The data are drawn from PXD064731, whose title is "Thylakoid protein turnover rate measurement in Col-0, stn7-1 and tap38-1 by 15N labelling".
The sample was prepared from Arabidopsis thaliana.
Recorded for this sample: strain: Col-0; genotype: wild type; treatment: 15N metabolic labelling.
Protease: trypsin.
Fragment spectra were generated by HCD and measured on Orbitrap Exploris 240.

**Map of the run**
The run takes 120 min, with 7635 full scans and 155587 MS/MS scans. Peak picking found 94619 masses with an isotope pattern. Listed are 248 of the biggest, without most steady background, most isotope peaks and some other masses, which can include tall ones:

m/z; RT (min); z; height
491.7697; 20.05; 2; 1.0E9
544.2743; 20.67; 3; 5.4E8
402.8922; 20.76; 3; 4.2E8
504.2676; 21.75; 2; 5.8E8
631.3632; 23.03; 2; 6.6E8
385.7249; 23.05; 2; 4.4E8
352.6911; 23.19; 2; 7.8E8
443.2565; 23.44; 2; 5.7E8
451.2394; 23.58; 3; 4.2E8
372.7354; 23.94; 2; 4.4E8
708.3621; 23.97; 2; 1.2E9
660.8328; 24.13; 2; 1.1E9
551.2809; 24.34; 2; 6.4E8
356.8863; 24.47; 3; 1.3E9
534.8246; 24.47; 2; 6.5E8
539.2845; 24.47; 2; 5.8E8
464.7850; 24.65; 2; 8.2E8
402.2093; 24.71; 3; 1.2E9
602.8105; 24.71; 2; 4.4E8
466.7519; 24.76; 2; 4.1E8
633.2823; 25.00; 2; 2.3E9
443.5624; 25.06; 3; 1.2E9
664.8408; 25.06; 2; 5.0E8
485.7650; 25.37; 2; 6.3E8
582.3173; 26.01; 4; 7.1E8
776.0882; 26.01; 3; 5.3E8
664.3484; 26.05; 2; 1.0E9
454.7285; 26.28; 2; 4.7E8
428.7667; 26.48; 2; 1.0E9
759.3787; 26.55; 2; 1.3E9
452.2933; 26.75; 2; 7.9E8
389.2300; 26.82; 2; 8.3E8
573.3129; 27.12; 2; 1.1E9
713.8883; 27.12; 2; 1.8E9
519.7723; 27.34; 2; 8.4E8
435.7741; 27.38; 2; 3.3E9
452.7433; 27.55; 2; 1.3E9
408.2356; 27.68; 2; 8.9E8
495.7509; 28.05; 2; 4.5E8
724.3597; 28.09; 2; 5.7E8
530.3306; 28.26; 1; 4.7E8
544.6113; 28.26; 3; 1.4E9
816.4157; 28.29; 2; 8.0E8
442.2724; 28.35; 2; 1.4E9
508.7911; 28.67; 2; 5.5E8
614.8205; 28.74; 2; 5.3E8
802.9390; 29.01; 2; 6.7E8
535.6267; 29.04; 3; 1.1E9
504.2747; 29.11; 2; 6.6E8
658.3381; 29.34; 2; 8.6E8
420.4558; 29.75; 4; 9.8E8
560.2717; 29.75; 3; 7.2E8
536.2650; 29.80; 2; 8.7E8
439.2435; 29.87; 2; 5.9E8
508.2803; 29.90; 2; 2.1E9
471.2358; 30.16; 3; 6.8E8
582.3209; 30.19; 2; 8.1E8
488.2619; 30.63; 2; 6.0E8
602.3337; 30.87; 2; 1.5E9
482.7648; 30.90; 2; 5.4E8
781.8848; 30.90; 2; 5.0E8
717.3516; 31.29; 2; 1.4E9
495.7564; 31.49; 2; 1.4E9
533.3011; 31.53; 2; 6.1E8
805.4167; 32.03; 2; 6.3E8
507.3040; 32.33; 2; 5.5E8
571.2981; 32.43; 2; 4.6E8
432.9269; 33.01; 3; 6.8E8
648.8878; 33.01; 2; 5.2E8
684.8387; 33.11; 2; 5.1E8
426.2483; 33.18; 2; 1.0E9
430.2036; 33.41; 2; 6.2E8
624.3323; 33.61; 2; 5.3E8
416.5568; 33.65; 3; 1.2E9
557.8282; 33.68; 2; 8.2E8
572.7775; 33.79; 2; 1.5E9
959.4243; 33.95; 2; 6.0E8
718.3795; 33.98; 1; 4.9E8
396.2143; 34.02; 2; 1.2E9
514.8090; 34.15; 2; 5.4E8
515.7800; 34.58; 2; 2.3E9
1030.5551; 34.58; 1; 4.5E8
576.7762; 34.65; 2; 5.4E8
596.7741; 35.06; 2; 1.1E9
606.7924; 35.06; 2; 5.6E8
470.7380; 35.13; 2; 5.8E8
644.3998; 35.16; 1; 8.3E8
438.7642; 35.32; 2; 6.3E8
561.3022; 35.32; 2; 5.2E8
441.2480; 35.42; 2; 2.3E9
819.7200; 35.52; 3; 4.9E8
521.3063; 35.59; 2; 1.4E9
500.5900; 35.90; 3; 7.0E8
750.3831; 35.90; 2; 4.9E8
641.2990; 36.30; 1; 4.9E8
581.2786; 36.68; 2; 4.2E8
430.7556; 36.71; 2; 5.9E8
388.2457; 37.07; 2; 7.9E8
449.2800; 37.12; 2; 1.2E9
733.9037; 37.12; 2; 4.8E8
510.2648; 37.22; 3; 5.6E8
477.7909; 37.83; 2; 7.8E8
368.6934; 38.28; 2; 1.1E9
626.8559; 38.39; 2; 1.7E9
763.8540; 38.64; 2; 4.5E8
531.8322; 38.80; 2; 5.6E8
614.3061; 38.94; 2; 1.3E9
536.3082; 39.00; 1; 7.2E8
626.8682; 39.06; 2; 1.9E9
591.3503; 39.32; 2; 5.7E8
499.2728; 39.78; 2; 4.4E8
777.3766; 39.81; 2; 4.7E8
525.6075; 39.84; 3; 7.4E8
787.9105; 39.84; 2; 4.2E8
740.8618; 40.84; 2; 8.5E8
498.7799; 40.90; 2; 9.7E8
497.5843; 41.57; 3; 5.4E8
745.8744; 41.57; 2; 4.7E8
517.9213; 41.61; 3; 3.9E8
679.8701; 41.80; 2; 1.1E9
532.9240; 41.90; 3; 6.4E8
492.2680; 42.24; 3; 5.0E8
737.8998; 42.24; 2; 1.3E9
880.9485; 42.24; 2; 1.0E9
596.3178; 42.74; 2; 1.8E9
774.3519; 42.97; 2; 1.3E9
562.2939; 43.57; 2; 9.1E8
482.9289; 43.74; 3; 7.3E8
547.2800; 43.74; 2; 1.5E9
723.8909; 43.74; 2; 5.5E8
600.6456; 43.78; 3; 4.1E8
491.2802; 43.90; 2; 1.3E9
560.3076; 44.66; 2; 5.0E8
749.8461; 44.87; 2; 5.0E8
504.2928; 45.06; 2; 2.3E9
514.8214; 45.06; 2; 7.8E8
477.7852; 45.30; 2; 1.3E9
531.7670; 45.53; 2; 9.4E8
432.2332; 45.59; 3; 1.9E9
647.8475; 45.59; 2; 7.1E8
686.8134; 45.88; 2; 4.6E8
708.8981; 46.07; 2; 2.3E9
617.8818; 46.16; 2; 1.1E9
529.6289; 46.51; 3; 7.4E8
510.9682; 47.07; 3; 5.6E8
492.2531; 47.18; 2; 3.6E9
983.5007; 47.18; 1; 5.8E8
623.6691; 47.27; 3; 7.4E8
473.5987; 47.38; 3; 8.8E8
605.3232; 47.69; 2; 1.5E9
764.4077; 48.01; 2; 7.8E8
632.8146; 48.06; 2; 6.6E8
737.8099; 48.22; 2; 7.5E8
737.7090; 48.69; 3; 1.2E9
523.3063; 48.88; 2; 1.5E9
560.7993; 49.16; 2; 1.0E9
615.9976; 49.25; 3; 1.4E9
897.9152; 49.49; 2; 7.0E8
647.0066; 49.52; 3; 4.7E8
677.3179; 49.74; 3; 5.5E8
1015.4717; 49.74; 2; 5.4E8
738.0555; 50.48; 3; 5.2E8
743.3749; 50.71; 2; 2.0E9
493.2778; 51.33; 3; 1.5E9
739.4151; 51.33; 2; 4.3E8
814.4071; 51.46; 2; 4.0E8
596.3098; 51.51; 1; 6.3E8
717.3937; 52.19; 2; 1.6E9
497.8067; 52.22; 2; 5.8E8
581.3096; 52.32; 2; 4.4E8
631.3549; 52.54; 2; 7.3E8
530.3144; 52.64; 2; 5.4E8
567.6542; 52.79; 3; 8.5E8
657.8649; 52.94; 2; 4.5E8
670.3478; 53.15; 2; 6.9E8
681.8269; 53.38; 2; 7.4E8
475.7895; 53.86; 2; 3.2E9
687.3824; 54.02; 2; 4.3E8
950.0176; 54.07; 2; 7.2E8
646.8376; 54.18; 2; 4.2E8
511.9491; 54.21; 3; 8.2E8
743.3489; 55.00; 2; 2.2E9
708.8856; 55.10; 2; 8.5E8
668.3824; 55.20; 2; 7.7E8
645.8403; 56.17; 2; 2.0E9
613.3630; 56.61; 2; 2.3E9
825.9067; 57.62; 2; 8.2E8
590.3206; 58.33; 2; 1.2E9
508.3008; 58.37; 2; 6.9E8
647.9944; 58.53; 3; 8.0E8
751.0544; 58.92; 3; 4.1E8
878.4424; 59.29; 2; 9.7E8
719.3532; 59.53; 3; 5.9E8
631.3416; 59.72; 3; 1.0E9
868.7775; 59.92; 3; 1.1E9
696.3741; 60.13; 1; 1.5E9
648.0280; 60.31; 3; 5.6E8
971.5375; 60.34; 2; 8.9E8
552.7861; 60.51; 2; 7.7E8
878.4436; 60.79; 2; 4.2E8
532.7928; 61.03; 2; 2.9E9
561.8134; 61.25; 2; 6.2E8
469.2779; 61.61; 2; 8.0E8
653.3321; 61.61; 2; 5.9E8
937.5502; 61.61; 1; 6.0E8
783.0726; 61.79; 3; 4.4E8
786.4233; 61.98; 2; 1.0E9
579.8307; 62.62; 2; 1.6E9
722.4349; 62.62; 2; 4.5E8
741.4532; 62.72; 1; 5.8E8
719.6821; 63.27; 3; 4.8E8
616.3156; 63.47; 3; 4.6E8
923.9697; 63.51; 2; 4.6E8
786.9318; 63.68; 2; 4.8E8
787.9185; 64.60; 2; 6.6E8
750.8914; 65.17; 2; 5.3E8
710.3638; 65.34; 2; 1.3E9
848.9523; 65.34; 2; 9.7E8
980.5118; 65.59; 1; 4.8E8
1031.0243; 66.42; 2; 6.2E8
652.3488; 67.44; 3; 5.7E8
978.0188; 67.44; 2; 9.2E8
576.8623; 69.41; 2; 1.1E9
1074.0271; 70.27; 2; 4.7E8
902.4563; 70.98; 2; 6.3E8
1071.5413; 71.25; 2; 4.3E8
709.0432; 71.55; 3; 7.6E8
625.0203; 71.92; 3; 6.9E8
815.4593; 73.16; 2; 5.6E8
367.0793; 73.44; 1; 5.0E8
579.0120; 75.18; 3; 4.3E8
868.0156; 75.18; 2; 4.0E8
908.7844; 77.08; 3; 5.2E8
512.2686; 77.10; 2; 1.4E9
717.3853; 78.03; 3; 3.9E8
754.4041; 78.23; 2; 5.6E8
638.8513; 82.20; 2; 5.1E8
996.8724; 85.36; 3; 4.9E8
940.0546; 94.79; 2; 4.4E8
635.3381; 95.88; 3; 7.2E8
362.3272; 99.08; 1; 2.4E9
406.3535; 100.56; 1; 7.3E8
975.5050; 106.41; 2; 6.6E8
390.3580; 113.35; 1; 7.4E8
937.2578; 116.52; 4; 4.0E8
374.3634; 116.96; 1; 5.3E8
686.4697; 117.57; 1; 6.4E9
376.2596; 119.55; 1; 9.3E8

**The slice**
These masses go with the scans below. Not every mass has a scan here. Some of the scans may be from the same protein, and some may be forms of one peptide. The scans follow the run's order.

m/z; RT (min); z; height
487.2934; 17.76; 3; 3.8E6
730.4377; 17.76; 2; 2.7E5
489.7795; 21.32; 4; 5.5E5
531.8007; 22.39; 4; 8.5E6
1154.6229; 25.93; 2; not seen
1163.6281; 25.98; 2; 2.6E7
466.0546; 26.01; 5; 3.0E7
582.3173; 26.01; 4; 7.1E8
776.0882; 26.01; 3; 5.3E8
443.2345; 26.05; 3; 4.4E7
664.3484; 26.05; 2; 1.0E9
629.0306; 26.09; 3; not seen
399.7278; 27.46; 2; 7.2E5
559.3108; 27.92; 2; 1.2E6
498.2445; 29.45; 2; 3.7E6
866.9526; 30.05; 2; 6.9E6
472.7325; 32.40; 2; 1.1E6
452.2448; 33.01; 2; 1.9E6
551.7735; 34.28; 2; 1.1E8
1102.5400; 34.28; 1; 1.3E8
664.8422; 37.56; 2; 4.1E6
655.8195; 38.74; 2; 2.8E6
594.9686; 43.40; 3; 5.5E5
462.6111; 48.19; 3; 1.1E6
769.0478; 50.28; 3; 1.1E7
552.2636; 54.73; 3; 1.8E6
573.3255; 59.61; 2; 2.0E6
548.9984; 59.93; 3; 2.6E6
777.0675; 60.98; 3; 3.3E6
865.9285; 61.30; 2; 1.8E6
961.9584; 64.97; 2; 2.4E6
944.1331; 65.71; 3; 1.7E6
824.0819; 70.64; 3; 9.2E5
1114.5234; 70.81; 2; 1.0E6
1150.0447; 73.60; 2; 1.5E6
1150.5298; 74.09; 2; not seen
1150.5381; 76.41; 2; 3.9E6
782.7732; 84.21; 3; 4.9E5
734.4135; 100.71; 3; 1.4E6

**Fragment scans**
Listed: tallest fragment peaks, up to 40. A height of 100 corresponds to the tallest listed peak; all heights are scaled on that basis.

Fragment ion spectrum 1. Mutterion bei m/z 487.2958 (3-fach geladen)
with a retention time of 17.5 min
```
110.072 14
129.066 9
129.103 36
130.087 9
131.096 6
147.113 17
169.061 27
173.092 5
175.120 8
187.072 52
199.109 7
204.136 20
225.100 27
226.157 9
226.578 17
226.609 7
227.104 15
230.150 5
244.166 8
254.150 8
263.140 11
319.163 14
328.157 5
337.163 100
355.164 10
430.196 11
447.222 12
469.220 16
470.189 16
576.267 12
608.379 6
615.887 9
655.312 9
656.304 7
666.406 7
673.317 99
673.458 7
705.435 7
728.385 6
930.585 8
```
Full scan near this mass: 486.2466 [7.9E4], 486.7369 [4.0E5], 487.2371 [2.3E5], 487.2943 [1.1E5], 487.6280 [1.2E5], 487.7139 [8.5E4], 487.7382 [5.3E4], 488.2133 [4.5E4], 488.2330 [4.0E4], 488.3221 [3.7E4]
What it could be:
1. GATATKPKPPPIGPK 90%
Explained peaks: 129.066: b2; 129.103: y1-H2O; 130.087: y1-NH3; 147.113: y1; 226.157: y2-H2O; 244.166: y2; 608.379: y6; 615.887: y12^2+; 666.406: y13^2+; 705.435: y7; 930.585: y9

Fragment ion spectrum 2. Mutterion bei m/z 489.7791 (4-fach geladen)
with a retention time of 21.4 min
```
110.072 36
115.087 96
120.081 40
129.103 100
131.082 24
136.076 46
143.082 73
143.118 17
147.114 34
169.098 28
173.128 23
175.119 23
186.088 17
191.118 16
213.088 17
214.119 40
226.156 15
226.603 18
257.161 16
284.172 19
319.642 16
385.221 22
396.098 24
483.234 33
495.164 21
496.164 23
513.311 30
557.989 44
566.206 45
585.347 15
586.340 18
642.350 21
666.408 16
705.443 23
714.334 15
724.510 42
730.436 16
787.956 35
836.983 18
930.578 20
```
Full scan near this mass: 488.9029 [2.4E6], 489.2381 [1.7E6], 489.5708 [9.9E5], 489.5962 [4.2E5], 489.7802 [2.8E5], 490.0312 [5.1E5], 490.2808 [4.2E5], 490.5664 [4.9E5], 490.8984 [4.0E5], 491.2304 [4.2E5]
Against scan 1, this peptide measures about 496.22 Da heavier. Shared peaks include scan 1's y1, y7, y9 and y13^2+.
What it could be:
1. AAAAPDGATATKPKPPPIGPK 90%
Explained peaks: 115.087: a2; 129.103: y1-H2O; 143.082: b2; 147.114: y1; 214.119: b3; 226.156: y2-H2O; 557.989: y17^3+; 666.408: y13^2+; 705.443: y7; 730.436: y15^2+; 787.956: y16^2+; 930.578: y9

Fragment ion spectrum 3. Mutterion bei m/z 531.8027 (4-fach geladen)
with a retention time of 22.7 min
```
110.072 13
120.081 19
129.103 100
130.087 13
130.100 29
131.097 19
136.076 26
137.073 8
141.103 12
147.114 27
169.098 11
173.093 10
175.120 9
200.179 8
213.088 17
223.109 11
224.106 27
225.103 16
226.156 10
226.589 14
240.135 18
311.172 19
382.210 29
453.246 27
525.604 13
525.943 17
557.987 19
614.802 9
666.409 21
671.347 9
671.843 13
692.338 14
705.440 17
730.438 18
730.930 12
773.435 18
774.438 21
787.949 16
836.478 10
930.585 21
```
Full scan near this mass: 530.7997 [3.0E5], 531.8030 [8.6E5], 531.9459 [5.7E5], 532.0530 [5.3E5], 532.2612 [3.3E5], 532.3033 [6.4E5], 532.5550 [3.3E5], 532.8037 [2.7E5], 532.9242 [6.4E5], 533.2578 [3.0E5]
Relative to scan 2, this peptide measures about 168.09 Da heavier. The peaks in common include scan 2's y1, y7, y9, y13^2+, y15^2+, y16^2+ and y17^3+. Moved by the same mass: that scan's b2 to 311.172 (b4 here), b3 to 382.210 (b5 here).
What it could be:
1. PAAAAAPDGATATKPKPPPIGPK 99%
Explained peaks: 129.103: y1-H2O; 130.087: y1-NH3; 141.103: a2; 147.114: y1; 169.098: b2; 226.156: y2-H2O; 240.135: b3; 311.172: b4; 382.210: b5; 453.246: b6; 557.987: y17^3+; 666.409: y13^2+; 705.440: y7; 730.438: y15^2+; 787.949: y16^2+; 836.478: y17^2+; 930.585: y9

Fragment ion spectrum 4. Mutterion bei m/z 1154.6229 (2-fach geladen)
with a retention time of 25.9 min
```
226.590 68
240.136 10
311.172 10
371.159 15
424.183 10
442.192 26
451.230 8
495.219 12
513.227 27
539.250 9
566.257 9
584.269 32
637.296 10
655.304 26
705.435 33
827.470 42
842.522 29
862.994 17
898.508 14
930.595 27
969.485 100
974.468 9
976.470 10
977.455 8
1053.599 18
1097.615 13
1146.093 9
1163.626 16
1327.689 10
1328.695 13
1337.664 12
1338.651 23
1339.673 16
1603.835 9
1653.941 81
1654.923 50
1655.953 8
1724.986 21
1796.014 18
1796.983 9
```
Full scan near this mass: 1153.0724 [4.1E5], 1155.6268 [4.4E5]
What it could be:
1. DSPAAAAAPD(-h2o)GATATKPKPPPIGPK 20%
2. DSPAAAAAPDGAT(-h2o)ATKPKPPPIGPK 5%
3. DSPAAAAAPDGATAT(-h2o)KPKPPPIGPK 5%
Explained peaks (first sequence): 240.136: internal PAA; 311.172: internal PAAA; 371.159: b4; 424.183: b5-H2O; 442.192: b5; 495.219: b6-H2O; 513.227: b6; 566.257: b7-H2O; 584.269: b7; 637.296: b8-H2O; 655.304: b8; 705.435: y7; 827.470: y17^2+; 862.994: y18^2+; 898.508: y19^2+; 930.595: y9; 977.455: b12; 1053.599: y23^2+; 1146.093: precursor-NH3^2+; 1603.835: b18; 1653.941: y17; 1724.986: y18; 1796.014: y19

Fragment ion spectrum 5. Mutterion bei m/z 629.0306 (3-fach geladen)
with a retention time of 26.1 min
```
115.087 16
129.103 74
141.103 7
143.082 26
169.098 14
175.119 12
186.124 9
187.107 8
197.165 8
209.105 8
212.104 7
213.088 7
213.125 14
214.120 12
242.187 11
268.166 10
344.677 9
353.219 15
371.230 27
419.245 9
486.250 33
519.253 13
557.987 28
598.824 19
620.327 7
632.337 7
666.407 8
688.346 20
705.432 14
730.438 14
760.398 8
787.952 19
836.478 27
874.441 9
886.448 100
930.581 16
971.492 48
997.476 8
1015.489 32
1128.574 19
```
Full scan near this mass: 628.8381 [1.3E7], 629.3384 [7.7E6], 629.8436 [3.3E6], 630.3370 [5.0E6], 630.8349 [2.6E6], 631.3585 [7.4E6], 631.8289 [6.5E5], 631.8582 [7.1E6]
Compared with scan 2, the neutral mass is about 71.02 Da lighter. Shared peaks include that scan's b2, b3, y7, y9, y13^2+, y15^2+, y16^2+ and y17^3+.
What it could be:
1. AAAPDGATATKPKPPPIGPK 90%
Explained peaks: 115.087: a2; 129.103: y1-H2O; 143.082: b2; 186.124: a3; 214.120: b3; 268.166: internal PIG; 353.219: y7^2+; 557.987: y17^3+; 666.407: y13^2+; 705.432: y7; 730.438: y15^2+; 787.952: y16^2+; 836.478: y17^2+; 930.581: y9

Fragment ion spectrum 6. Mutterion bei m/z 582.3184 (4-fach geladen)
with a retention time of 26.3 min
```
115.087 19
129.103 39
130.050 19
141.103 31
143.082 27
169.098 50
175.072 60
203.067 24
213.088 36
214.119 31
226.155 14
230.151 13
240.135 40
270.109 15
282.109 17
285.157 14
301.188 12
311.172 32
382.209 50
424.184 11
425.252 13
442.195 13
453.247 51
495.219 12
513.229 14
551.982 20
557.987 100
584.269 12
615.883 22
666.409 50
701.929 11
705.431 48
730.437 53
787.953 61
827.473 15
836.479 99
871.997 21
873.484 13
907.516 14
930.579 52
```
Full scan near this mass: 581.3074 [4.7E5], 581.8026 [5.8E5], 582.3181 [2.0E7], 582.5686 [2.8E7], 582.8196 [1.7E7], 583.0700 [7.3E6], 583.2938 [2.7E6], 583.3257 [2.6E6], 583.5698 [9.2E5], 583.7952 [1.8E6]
Compared with scan 3, this peptide measures about 202.06 Da heavier. The peaks in common include scan 3's y7, y9, y13^2+, y15^2+, y16^2+, y17^2+ and y17^3+. Shifted by that mass: scan 3's b3 to 442.195 (b5 here), b4 to 513.229 (b6 here), b5 to 584.269 (b7 here).
What it could be:
1. DSPAAAAAPDGATATKPKPPPIGPK 99%
Explained peaks: 115.087: internal AA-CO; 129.103: y1-H2O; 141.103: internal PA-CO; 143.082: internal AA; 169.098: internal PA; 175.072: a2; 203.067: b2; 213.088: internal PD; 214.119: internal AAA; 226.155: y2-H2O; 230.151: internal TK; 240.135: internal PAA; 270.109: internal PDG; 282.109: b3-H2O; 285.157: internal AAAA; 301.188: y3; 311.172: internal PAAA; 382.209: internal PAAAA; 424.184: b5-H2O; 442.195: b5; 453.247: internal PAAAAA; 495.219: b6-H2O; 513.229: b6; 557.987: y17^3+; 584.269: b7; 615.883: y12^2+; 666.409: y13^2+; 701.929: y14^2+; 705.431: y7; 730.437: y15^2+; 787.953: y16^2+; 827.473: y17-H2O^2+; 836.479: y17^2+; 871.997: y18^2+; 907.516: y19^2+; 930.579: y9

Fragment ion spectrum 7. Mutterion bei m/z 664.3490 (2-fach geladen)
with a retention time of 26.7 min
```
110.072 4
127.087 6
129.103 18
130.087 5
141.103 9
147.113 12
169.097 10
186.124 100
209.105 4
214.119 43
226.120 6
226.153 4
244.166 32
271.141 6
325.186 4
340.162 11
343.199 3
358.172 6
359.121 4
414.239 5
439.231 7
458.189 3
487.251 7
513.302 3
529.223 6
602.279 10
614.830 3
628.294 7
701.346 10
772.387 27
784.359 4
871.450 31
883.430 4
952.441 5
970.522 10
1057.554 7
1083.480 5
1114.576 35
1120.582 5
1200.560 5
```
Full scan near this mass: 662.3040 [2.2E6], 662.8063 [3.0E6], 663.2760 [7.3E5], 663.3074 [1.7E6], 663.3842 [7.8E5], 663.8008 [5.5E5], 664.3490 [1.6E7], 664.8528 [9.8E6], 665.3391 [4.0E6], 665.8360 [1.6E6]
What it could be:
1. NVGSVVAVDQDPK 99%
Explained peaks: 129.103: y1-H2O; 130.087: y1-NH3; 147.113: y1; 186.124: a2; 214.119: b2; 226.153: y2-H2O; 244.166: y2; 271.141: b3; 340.162: b4-H2O; 343.199: internal VGSV; 358.172: b4; 359.121: internal DQD; 439.231: b5-H2O; 458.189: internal VDQD; 487.251: y4; 602.279: y5; 701.346: y6; 772.387: y7; 871.450: y8; 970.522: y9; 1057.554: y10; 1114.576: y11

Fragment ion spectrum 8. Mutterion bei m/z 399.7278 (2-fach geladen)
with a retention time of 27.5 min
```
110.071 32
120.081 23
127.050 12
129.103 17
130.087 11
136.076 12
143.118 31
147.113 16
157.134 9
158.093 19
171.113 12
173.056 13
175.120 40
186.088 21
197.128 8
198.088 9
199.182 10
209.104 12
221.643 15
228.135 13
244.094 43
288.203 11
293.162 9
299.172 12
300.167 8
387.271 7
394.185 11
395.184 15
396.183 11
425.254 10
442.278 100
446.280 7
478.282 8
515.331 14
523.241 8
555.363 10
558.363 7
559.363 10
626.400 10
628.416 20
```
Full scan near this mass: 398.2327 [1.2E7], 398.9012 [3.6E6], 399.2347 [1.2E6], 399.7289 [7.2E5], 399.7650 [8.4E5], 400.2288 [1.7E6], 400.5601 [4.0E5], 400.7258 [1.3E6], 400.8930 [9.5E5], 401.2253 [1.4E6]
What it could be:
1. GDALPGLR 99%
Explained peaks: 143.118: internal GL-CO; 158.093: y1-NH3; 171.113: internal GL; 173.056: b2; 175.120: y1; 221.643: y4^2+; 244.094: b3; 288.203: y2; 425.254: y4-NH3; 442.278: y4; 555.363: y5; 626.400: y6

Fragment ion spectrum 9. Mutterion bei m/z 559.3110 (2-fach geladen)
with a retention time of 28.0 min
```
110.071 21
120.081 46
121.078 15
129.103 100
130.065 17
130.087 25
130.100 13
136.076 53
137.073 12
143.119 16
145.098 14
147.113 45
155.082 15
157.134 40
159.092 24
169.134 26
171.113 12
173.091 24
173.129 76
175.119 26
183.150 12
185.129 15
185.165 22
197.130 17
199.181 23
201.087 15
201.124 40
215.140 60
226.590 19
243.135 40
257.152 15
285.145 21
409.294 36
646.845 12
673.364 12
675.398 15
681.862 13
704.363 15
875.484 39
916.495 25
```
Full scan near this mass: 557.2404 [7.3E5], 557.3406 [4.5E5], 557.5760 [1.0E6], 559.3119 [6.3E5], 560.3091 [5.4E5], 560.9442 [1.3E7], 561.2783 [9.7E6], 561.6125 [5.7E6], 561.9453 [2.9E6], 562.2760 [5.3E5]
What it could be:
1. LEAESLAVSAK 90%
Explained peaks: 129.103: y1-H2O; 130.087: y1-NH3; 147.113: y1; 201.124: y2-NH3; 215.140: a2; 243.135: b2; 675.398: y7; 875.484: y9

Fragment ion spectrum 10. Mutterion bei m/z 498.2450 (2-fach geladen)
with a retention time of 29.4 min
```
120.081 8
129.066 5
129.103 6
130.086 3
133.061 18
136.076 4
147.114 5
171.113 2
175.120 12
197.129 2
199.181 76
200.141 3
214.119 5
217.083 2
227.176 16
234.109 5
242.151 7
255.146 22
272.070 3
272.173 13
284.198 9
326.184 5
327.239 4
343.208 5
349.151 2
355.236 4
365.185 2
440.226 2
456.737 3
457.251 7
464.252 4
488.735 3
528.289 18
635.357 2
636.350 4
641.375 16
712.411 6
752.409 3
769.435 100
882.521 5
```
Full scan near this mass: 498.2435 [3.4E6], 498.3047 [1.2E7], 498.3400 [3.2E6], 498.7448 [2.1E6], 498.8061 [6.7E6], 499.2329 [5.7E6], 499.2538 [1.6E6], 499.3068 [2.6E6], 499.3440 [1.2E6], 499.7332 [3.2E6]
What it could be:
1. VNYANISTN 50%
Explained peaks: 133.061: y1; 136.076: imm. Y; 214.119: b2; 217.083: y2-NH3; 234.109: y2

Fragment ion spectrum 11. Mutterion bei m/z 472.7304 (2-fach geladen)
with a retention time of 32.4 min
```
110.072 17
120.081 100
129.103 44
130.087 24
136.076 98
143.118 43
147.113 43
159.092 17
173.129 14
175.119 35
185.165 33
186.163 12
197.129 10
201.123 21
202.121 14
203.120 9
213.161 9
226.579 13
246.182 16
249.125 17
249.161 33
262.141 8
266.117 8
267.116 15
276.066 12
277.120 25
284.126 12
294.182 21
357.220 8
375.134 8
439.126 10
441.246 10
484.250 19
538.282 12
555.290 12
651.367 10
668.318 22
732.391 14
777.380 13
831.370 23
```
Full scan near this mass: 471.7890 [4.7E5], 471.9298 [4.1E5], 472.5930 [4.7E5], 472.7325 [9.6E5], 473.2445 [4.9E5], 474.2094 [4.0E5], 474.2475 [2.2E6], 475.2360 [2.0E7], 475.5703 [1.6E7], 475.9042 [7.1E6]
What it could be:
1. LYDC(cam)VFK 95%
Explained peaks: 120.081: imm. F; 129.103: y1-H2O; 130.087: y1-NH3; 136.076: imm. Y; 147.113: y1; 249.161: a2; 276.066: internal DC(cam); 294.182: y2; 375.134: internal DC(cam)V; 439.126: internal YDC(cam); 668.318: y5; 831.370: y6

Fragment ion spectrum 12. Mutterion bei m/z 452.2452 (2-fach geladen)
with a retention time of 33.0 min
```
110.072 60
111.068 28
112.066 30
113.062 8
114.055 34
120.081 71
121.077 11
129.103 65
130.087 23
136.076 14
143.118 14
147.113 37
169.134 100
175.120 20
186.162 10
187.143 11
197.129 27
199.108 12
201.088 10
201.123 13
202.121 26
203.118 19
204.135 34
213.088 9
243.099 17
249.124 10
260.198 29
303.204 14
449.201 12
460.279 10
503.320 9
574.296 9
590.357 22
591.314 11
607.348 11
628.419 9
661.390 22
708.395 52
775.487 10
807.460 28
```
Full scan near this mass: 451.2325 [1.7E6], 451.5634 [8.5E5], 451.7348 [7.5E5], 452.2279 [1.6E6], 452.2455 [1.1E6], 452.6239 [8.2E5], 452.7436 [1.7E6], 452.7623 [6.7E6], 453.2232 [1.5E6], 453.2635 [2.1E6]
What it could be:
1. (ac)-AEASSLVGK 99%
Explained peaks: 114.055: b1; 129.103: y1-H2O; 130.087: y1-NH3; 147.113: y1; 204.135: y2; 243.099: b2; 303.204: y3; 503.320: y5; 590.357: y6; 661.390: y7

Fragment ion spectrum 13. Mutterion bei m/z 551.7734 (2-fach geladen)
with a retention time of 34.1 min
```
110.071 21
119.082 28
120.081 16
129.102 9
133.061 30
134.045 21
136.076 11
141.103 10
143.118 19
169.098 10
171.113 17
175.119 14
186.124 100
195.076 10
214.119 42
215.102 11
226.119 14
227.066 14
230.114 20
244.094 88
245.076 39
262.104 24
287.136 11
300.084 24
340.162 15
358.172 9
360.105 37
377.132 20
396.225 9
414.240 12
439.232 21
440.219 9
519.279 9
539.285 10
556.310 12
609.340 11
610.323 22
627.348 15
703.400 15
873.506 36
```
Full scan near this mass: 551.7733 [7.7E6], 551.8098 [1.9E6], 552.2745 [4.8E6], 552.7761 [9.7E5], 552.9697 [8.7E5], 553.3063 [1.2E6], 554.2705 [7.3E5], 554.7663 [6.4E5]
Compared with scan 7, the neutral mass is about 225.15 Da lighter. Recurring here: scan 7's b2 and b4. Moved by the same mass: that scan's y4 to 262.104 (y2 here), y5 to 377.132 (y3 here).
What it could be:
1. NVGSVVAVDQD 99%
Explained peaks: 134.045: y1; 143.118: internal VA-CO; 171.113: internal VA; 186.124: a2; 214.119: b2; 215.102: internal VD; 244.094: y2-H2O; 245.076: y2-NH3; 262.104: y2; 340.162: b4-H2O; 358.172: b4; 360.105: y3-NH3; 377.132: y3; 439.232: b5-H2O; 440.219: b5-NH3; 539.285: b6-NH3; 556.310: b6; 609.340: b7-H2O; 610.323: b7-NH3; 627.348: b7

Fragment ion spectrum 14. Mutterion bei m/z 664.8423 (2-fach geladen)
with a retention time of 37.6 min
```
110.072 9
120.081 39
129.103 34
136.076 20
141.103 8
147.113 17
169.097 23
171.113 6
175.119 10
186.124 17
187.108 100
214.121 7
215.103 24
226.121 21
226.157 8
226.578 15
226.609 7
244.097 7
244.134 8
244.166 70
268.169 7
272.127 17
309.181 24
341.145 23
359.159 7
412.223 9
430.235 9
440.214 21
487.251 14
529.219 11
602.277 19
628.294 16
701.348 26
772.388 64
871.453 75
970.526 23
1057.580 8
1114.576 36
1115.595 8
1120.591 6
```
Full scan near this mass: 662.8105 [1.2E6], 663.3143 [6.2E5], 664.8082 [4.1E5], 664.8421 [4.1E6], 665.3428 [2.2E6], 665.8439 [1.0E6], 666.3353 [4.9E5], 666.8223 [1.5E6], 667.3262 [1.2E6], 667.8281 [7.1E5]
Against scan 7, this peptide measures about 0.99 Da heavier. The peaks in common include that scan's y2, y4, y5, y6, y7, y8, y9 and y11. Moved by the same mass: scan 7's b2 to 215.103, b3 to 272.127, b4 to 359.159.
What it could be:
1. N(deam)VGSVVAVDQDPK 98%
Explained peaks: 129.103: y1-H2O; 147.113: y1; 171.113: internal VA; 187.108: a2; 215.103: b2; 226.157: y2-H2O; 244.134: a3; 244.166: y2; 272.127: b3; 341.145: b4-H2O; 359.159: b4; 440.214: b5-H2O; 487.251: y4; 602.277: y5; 701.348: y6; 772.388: y7; 871.453: y8; 970.526: y9; 1114.576: y11

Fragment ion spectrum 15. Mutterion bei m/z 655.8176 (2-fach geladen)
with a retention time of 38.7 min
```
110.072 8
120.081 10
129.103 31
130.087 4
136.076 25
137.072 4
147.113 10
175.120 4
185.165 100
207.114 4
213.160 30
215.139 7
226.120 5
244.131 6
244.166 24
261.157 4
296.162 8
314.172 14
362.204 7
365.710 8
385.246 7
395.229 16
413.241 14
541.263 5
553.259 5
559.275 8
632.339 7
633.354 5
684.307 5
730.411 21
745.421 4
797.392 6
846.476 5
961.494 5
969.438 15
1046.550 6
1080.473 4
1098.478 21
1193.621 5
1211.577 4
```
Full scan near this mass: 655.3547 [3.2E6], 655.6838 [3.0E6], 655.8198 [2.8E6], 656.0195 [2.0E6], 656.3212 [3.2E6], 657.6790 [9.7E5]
What it could be:
1. VLEGDLMNEYK 99%
Explained peaks: 129.103: y1-H2O; 130.087: y1-NH3; 136.076: imm. Y; 147.113: y1; 185.165: a2; 213.160: b2; 553.259: y4; 684.307: y5; 797.392: y6; 969.438: y8; 1080.473: y9-H2O; 1098.478: y9; 1211.577: y10
Likely co-fragmented peptide: VISDDKLFGGTTPGTITNK/3 at m/z 655.35, with 261.157: y2; 362.204: y3; 730.411: y7; 1046.550: y11; 1193.621: y12

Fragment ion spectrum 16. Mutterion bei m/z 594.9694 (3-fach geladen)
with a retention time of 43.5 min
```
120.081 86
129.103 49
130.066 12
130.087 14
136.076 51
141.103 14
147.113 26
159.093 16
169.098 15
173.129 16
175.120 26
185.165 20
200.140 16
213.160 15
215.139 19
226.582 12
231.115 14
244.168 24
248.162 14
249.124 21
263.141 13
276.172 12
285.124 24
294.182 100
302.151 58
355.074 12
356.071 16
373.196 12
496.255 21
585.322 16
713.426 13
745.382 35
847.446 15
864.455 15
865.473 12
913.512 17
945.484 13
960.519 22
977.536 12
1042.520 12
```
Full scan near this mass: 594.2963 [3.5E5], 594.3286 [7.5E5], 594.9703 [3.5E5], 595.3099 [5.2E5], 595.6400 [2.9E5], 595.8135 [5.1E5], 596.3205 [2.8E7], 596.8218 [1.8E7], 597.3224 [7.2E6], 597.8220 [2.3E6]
What it could be:
1. EKDLASPPAEPWWTR 90%
Explained peaks: 159.093: imm. W; 175.120: y1; 276.172: y2; 373.196: y5^2+; 745.382: y5; 1042.520: y8

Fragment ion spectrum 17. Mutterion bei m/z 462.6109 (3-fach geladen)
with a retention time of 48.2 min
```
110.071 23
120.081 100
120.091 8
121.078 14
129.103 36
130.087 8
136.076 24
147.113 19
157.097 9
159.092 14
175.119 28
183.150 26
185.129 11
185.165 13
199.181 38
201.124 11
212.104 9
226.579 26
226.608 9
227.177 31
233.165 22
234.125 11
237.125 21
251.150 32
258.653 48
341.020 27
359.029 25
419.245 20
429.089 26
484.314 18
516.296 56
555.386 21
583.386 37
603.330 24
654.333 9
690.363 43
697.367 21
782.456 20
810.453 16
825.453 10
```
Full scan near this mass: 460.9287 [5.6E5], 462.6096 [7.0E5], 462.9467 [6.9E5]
What it could be:
1. KIELVISSPLMR 99%
Explained peaks: 175.119: y1; 258.653: y4^2+; 419.245: y3; 484.314: b4; 516.296: y4; 555.386: a5; 583.386: b5; 603.330: y5; 690.363: y6

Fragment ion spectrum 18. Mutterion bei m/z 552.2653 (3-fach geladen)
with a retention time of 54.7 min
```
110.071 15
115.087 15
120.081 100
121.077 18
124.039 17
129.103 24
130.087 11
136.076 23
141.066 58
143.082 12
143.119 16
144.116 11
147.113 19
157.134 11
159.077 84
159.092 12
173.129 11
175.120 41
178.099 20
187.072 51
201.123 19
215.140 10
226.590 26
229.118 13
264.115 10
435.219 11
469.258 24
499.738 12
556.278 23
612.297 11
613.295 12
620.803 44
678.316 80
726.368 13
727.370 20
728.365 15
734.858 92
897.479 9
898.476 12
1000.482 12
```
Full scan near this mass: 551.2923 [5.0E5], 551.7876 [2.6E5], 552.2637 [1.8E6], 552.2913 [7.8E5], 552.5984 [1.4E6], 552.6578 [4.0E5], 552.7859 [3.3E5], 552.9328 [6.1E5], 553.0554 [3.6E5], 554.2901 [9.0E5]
What it could be:
1. GELDELEREDFFR 99%
Explained peaks: 120.081: imm. F; 159.077: a2; 175.120: y1; 187.072: b2; 201.123: internal LD-CO; 229.118: internal LD; 435.219: y6^2+; 469.258: y3; 499.738: y7^2+; 556.278: y8^2+; 620.803: y9^2+; 678.316: y10^2+; 734.858: y11^2+

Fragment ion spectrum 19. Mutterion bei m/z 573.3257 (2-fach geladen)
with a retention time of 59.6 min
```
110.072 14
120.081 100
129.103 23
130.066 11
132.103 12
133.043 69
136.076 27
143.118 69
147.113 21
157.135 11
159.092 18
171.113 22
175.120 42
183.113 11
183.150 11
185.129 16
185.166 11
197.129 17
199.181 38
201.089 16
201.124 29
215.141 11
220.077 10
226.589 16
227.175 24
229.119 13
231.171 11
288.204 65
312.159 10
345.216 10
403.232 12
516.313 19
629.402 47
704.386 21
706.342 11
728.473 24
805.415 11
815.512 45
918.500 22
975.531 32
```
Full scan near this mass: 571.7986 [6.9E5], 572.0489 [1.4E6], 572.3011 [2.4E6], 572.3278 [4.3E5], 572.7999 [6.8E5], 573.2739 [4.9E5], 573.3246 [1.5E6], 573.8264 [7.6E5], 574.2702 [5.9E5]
What it could be:
1. GLC(cam)SVLLDLR 99%
Explained peaks: 133.043: imm. C(cam); 143.118: a2; 171.113: b2; 175.120: y1; 288.204: y2; 403.232: y3; 516.313: y4; 629.402: y5; 728.473: y6; 815.512: y7; 975.531: y8

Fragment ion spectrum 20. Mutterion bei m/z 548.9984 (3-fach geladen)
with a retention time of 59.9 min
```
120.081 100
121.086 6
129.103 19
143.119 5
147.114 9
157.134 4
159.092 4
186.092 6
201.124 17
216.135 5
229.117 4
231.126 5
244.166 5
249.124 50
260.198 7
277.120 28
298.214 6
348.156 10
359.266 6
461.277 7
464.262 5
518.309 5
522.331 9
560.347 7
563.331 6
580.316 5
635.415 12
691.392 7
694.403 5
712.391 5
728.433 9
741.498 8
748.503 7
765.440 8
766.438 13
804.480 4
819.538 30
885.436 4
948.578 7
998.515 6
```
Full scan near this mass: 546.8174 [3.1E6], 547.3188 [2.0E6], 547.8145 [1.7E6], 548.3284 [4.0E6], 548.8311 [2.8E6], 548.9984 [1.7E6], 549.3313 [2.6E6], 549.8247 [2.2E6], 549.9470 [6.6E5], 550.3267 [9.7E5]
What it could be:
1. NHIVVQILSAVGVAPK 90%
Explained peaks: 129.103: y1-H2O; 147.114: y1; 244.166: y2; 464.262: b4; 563.331: b5; 691.392: b6; 728.433: y8; 804.480: b7
Likely co-fragmented peptide: FEAIIYVLK/2 at m/z 548.33, with 260.198: y2; 277.120: b2; 348.156: b3; 359.266: y3; 522.331: y4; 635.415: y5; 748.503: y6; 819.538: y7; 948.578: y8

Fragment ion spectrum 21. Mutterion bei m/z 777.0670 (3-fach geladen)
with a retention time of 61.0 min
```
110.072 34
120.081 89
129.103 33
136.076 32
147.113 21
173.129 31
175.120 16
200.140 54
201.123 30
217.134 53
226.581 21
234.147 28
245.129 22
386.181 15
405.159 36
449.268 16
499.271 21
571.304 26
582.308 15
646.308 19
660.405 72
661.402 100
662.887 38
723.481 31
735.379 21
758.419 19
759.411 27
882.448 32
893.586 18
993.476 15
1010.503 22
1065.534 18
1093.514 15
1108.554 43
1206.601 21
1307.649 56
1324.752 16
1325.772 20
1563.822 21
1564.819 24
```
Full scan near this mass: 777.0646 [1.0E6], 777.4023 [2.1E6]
What it could be:
1. ISEEVAHPETLLQFC(cam)VEISK 99%
Explained peaks: 110.072: imm. H; 120.081: imm. F; 129.103: y1-H2O; 147.113: y1; 173.129: a2; 201.123: b2; 234.147: y2; 735.379: y6; 882.448: y7; 993.476: y8-NH3; 1010.503: y8; 1065.534: a10; 1093.514: b10; 1108.554: y19^2+; 1206.601: b11; 1563.822: y13; 1564.819: y13 13C

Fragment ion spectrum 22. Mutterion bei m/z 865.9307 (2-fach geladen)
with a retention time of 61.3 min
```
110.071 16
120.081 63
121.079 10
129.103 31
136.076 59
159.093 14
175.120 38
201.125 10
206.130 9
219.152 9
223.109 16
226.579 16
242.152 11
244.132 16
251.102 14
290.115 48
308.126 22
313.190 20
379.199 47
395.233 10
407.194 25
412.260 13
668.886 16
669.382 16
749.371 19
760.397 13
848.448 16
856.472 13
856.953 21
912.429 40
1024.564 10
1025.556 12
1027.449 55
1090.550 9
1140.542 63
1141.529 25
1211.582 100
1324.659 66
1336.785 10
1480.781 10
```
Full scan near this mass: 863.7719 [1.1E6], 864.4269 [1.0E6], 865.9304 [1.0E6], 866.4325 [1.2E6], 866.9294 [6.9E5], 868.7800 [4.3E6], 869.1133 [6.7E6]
What it could be:
1. YSGVIALDYSENMLR 99%
Explained peaks: 136.076: imm. Y; 175.120: y1; 223.109: a2; 244.132: internal SGV; 251.102: b2; 290.115: b3-H2O; 308.126: b3; 379.199: a4; 407.194: b4; 749.371: y6; 912.429: y7; 1027.449: y8; 1140.542: y9; 1211.582: y10; 1324.659: y11

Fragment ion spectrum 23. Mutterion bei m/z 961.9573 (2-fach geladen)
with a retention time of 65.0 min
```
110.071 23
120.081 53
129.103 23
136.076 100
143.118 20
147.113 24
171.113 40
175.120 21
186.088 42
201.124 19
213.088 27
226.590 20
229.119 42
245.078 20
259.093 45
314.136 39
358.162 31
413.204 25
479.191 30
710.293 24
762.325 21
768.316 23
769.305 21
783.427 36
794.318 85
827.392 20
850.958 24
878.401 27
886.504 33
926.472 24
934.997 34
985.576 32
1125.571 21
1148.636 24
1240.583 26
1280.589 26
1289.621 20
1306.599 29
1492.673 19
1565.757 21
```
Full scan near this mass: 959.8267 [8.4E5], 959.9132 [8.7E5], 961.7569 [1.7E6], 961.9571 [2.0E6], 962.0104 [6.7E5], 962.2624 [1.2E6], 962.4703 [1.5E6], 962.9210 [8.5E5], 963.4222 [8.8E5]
What it could be:
1. ANISTNNYALDEVEEVAA 55%
Explained peaks: 136.076: imm. Y; 186.088: b2; 878.401: b8; 1306.599: b12

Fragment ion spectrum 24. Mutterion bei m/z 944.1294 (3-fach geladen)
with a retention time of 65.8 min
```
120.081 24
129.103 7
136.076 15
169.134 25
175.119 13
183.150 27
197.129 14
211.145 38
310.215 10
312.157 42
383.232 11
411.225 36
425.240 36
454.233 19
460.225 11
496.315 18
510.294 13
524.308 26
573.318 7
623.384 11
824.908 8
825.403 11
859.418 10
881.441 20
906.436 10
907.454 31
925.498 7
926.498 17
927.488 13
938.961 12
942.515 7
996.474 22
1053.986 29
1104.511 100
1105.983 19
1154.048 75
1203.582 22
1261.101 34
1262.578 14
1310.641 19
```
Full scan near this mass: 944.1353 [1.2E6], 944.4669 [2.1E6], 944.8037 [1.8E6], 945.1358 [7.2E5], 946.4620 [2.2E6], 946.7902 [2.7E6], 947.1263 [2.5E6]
What it could be:
1. LPVDVVTDDDLAAAAAEAADGRPVYC(cam)R 90%
Explained peaks: 136.076: imm. Y; 169.134: internal PV-CO; 175.119: y1; 183.150: a2; 197.129: internal PV; 211.145: b2; 310.215: b3; 312.157: internal PVD; 411.225: internal PVDV; 425.240: b4; 454.233: y7^2+; 496.315: a5; 510.294: internal PVDVV; 524.308: b5; 623.384: b6; 824.908: y16^2+; 825.403: y16^2+ 13C; 881.441: y17^2+; 906.436: y26^3+; 907.454: y7; 938.961: y18^2+; 996.474: y19^2+; 1053.986: y20^2+; 1104.511: y21^2+; 1154.048: y22^2+; 1203.582: y23^2+; 1261.101: y24^2+; 1310.641: y25^2+

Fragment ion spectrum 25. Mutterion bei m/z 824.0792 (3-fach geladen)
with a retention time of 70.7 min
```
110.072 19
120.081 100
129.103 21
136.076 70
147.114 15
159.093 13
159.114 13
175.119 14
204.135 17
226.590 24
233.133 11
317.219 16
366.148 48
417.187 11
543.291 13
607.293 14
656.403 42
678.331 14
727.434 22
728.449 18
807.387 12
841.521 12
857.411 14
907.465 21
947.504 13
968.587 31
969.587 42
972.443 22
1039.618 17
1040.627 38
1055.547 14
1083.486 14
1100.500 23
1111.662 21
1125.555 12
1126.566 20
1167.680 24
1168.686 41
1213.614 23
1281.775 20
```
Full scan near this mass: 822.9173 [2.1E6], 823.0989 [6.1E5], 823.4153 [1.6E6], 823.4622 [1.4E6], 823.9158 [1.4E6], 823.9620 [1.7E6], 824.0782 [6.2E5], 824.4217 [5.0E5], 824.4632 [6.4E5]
What it could be:
1. IPGFGFVQTFYIQDTSDLHER 90%
Explained peaks: 110.072: imm. H; 120.081: imm. F; 136.076: imm. Y; 175.119: y1; 607.293: y10^2+; 857.411: y7; 947.504: b9; 972.443: y8; 1083.486: y9-NH3; 1100.500: y9
Likely co-fragmented peptide: FAM(ox)LGAAGAIAPEILGK/2 at m/z 823.46, with 147.114: y1; 204.135: y2; 317.219: y3; 366.148: b3; 656.403: y6; 678.331: b7; 727.434: y7; 1039.618: y11; 1167.680: y13

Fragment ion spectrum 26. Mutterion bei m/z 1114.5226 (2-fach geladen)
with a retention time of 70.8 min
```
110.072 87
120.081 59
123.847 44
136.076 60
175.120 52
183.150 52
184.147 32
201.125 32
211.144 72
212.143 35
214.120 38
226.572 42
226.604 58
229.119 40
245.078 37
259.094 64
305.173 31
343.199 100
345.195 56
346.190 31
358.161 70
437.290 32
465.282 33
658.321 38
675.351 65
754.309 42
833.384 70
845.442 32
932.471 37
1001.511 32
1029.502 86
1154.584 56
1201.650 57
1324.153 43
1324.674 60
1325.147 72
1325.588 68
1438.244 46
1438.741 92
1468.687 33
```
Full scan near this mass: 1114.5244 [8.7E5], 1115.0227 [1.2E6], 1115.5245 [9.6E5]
What it could be:
1. VNYANISTNNYALDEVEEVA 50%
Explained peaks: 136.076: imm. Y; 214.120: b2; 658.321: b6-NH3; 675.351: b6; 1325.588: b12

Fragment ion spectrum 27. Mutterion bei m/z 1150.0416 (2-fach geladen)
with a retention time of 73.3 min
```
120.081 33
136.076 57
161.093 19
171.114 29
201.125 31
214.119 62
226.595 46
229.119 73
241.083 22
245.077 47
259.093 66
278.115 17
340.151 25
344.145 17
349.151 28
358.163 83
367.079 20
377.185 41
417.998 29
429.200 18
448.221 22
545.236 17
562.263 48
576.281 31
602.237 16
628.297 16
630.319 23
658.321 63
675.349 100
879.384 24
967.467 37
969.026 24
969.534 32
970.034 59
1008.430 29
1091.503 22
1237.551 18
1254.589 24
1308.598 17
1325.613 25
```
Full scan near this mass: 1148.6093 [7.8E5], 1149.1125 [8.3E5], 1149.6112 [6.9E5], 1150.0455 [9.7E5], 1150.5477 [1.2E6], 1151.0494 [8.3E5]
What it could be:
1. VNYANISTNNYALDEVEEVAA 90%
Explained peaks: 136.076: imm. Y; 161.093: y2; 214.119: b2; 340.151: internal LDE-H2O; 344.145: internal DEV; 349.151: internal NYA; 358.163: internal LDE; 377.185: b3; 429.200: internal ALDE; 448.221: b4; 545.236: b5-NH3; 562.263: b5; 658.321: b6-NH3; 675.349: b6; 1091.503: b10; 1237.551: b11-NH3; 1254.589: b11; 1308.598: b12-NH3; 1325.613: b12

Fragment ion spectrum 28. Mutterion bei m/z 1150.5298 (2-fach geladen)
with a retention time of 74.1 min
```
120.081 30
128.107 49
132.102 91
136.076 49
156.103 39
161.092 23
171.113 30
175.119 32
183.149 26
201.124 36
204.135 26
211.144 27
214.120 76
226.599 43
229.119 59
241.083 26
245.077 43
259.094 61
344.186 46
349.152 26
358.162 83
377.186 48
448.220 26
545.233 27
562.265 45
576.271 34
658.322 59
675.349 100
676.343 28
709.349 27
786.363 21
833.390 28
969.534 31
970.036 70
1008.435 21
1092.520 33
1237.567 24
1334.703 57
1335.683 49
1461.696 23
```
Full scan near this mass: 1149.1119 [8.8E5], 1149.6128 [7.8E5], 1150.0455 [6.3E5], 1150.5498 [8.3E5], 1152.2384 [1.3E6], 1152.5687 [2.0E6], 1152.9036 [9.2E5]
What it could be:
1. VNYANISTN(deam)NYALDEVEEVAA 35%
2. VNYANISTNN(deam)YALDEVEEVAA 30%
3. VNYANISTNNYALDEVEEVAA picked at isotope +1 10%
Explained peaks (first sequence): 136.076: imm. Y; 161.092: y2; 214.120: b2; 349.152: internal NYA; 358.162: internal LDE; 377.186: b3; 448.220: b4; 545.233: b5-NH3; 562.265: b5; 658.322: b6-NH3; 675.349: b6; 1237.567: b11-H2O

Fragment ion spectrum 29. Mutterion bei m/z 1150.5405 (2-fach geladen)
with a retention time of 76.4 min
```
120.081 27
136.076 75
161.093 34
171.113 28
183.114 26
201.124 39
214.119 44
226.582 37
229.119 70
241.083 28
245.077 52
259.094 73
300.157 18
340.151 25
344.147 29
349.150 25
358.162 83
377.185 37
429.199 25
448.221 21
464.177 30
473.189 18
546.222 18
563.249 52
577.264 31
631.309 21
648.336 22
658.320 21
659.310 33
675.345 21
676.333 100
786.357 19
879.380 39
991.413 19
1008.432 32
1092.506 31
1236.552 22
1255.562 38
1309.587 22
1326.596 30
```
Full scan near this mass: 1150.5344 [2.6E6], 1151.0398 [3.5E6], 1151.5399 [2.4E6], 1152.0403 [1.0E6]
Compared with scan 27, this peptide measures about 1.00 Da heavier. Shared peaks include scan 27's b2, b3, b4 and y2. Moved by the same mass: scan 27's b5 to 563.249, b6 to 676.333, b10 to 1092.506, b11 to 1255.562, b12 to 1326.596.
What it could be:
1. VNYAN(deam)ISTNNYALDEVEEVAA 90%
Explained peaks: 136.076: imm. Y; 161.093: y2; 214.119: b2; 300.157: internal AN(deam)I; 340.151: internal LDE-H2O; 344.147: internal DEV; 349.150: internal NYA; 358.162: internal LDE; 377.185: b3; 429.199: internal ALDE; 448.221: b4; 464.177: internal NYAN(deam); 473.189: internal DEVE; 546.222: b5-NH3; 563.249: b5; 648.336: a6; 658.320: b6-H2O; 659.310: b6-NH3; 676.333: b6; 1092.506: b10; 1255.562: b11; 1326.596: b12

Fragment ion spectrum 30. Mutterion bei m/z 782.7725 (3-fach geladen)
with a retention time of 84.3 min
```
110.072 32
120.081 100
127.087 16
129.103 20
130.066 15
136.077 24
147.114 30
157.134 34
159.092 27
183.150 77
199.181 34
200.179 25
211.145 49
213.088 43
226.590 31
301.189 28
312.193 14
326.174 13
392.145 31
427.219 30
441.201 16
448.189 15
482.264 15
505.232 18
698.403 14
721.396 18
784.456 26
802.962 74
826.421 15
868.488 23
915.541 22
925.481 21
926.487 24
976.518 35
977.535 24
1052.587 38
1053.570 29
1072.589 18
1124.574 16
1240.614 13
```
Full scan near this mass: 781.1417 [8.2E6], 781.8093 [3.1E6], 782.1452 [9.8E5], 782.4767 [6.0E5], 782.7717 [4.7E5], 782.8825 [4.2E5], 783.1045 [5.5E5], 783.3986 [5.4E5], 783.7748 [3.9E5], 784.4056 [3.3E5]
What it could be:
1. ALPLTDMPLGTAIHNIEITLGR 60%
Explained peaks: 110.072: imm. H; 157.134: a2; 312.193: internal PLT; 427.219: internal PLTD; 721.396: y20^3+; 784.456: y7-NH3; 802.962: y15^2+; 868.488: y16^2+; 915.541: y8; 976.518: y18^2+; 1052.587: y9; 1072.589: y20-H2O^2+

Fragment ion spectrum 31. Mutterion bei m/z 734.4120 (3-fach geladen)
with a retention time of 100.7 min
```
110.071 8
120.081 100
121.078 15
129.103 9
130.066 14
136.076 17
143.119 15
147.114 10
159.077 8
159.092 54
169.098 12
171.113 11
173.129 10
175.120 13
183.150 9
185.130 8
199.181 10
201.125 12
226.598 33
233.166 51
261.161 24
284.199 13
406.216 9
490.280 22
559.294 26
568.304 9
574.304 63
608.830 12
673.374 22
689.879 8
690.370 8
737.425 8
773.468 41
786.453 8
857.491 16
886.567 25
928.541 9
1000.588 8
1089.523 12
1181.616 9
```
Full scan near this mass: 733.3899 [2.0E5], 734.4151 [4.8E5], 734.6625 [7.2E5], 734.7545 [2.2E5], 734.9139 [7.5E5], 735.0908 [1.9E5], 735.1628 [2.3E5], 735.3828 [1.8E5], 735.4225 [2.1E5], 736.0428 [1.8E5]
What it could be:
1. AVIFVDNSGADIILGILPFAR 90%
Explained peaks: 120.081: imm. F; 143.119: a2; 171.113: b2; 175.120: y1; 284.199: b3; 490.280: y4; 773.468: y7; 886.567: y8; 1089.523: b11

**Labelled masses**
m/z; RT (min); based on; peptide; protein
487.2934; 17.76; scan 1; GATATKPKPPPIGPK; PSAE1
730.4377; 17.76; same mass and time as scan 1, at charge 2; GATATKPKPPPIGPK; PSAE1
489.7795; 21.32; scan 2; AAAAPDGATATKPKPPPIGPK; PSAE1
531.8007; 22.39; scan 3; PAAAAAPDGATATKPKPPPIGPK; PSAE1
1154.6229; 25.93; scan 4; DSPAAAAAPD(-h2o)GATATKPKPPPIGPK (only a guess); PSAE1, if the peptide is right
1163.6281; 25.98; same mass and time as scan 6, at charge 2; DSPAAAAAPDGATATKPKPPPIGPK; PSAE1
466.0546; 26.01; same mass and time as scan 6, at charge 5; DSPAAAAAPDGATATKPKPPPIGPK; PSAE1
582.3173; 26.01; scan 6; DSPAAAAAPDGATATKPKPPPIGPK; PSAE1
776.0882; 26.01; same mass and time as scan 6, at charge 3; DSPAAAAAPDGATATKPKPPPIGPK; PSAE1
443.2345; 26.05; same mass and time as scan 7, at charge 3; NVGSVVAVDQDPK; PSAE1 (or a close relative)
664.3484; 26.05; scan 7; NVGSVVAVDQDPK; PSAE1 (or a close relative)
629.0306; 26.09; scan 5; AAAPDGATATKPKPPPIGPK; PSAE1
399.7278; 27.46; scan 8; GDALPGLR; SMT2 (or a close relative)
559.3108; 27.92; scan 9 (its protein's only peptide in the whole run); LEAESLAVSAK; CLPF (rests on one peptide)
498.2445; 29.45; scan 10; VNYANISTN (only a guess); PSAE1 (or a close relative), if the peptide is right
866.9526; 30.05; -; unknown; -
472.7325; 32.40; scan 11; LYDC(cam)VFK; At2g17340
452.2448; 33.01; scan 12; (ac)-AEASSLVGK; MLP43
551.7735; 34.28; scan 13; NVGSVVAVDQD; PSAE1 (or a close relative)
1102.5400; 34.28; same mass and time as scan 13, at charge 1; NVGSVVAVDQD; PSAE1 (or a close relative)
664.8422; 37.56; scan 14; N(deam)VGSVVAVDQDPK; PSAE1 (or a close relative)
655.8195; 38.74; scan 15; VLEGDLMNEYK; MLP43
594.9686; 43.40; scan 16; EKDLASPPAEPWWTR; SMT2
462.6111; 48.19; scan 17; KIELVISSPLMR; At5g64460
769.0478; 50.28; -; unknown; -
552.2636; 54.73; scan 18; GELDELEREDFFR; VHA-D
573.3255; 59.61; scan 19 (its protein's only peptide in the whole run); GLC(cam)SVLLDLR; PYRD (rests on one peptide)
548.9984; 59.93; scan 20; NHIVVQILSAVGVAPK; SMT2
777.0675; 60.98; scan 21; ISEEVAHPETLLQFC(cam)VEISK; MLP43
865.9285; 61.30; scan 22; YSGVIALDYSENMLR; At2g41040
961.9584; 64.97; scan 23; ANISTNNYALDEVEEVAA (uncertain); PSAE1, if the peptide is right
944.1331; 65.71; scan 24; LPVDVVTDDDLAAAAAEAADGRPVYC(cam)R; CGLD27
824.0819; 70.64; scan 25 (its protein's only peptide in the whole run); IPGFGFVQTFYIQDTSDLHER; NADK2 (rests on one peptide)
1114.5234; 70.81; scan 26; VNYANISTNNYALDEVEEVA (uncertain); PSAE1, if the peptide is right
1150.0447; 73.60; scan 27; VNYANISTNNYALDEVEEVAA; PSAE1
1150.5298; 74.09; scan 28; VNYANISTN(deam)NYALDEVEEVAA (only a guess); PSAE1, if the peptide is right
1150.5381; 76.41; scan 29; VNYAN(deam)ISTNNYALDEVEEVAA; PSAE1
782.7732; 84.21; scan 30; ALPLTDMPLGTAIHNIEITLGR (uncertain); rpl2-A, if the peptide is right
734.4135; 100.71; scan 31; AVIFVDNSGADIILGILPFAR; At2g17340

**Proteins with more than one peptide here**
- Scans 1, 2, 3, 5, 6, 7, 13, 14, 27 and 29: 8 peptides of Photosystem I reaction center subunit IV A, chloroplastic (PSAE1, Q9S831). These scans cover residues 58-82, 99-111 and 123-143 of its 143 residues. 2 of the peptides could also come from a close relative. Scans 4, 10, 23, 26 and 28 may belong here too.
- Scans 8, 16 and 20: 3 peptides of 24-methylenesterol C-methyltransferase 2 (SMT2, Q39227). These scans cover residues 252-259, 278-292 and 303-318 of its 361 residues. 1 of the peptides could also come from a close relative.
- Scans 11 and 31: 2 peptides of Damage-control phosphatase At2g17340 (At2g17340, Q949P3). These scans cover residues 215-235 and 355-361 of its 367 residues.
- Scans 12, 15 and 21: 3 peptides of MLP-like protein 43 (MLP43, Q9SSK5). These scans cover residues 2-10, 91-101 and 129-148 of its 158 residues.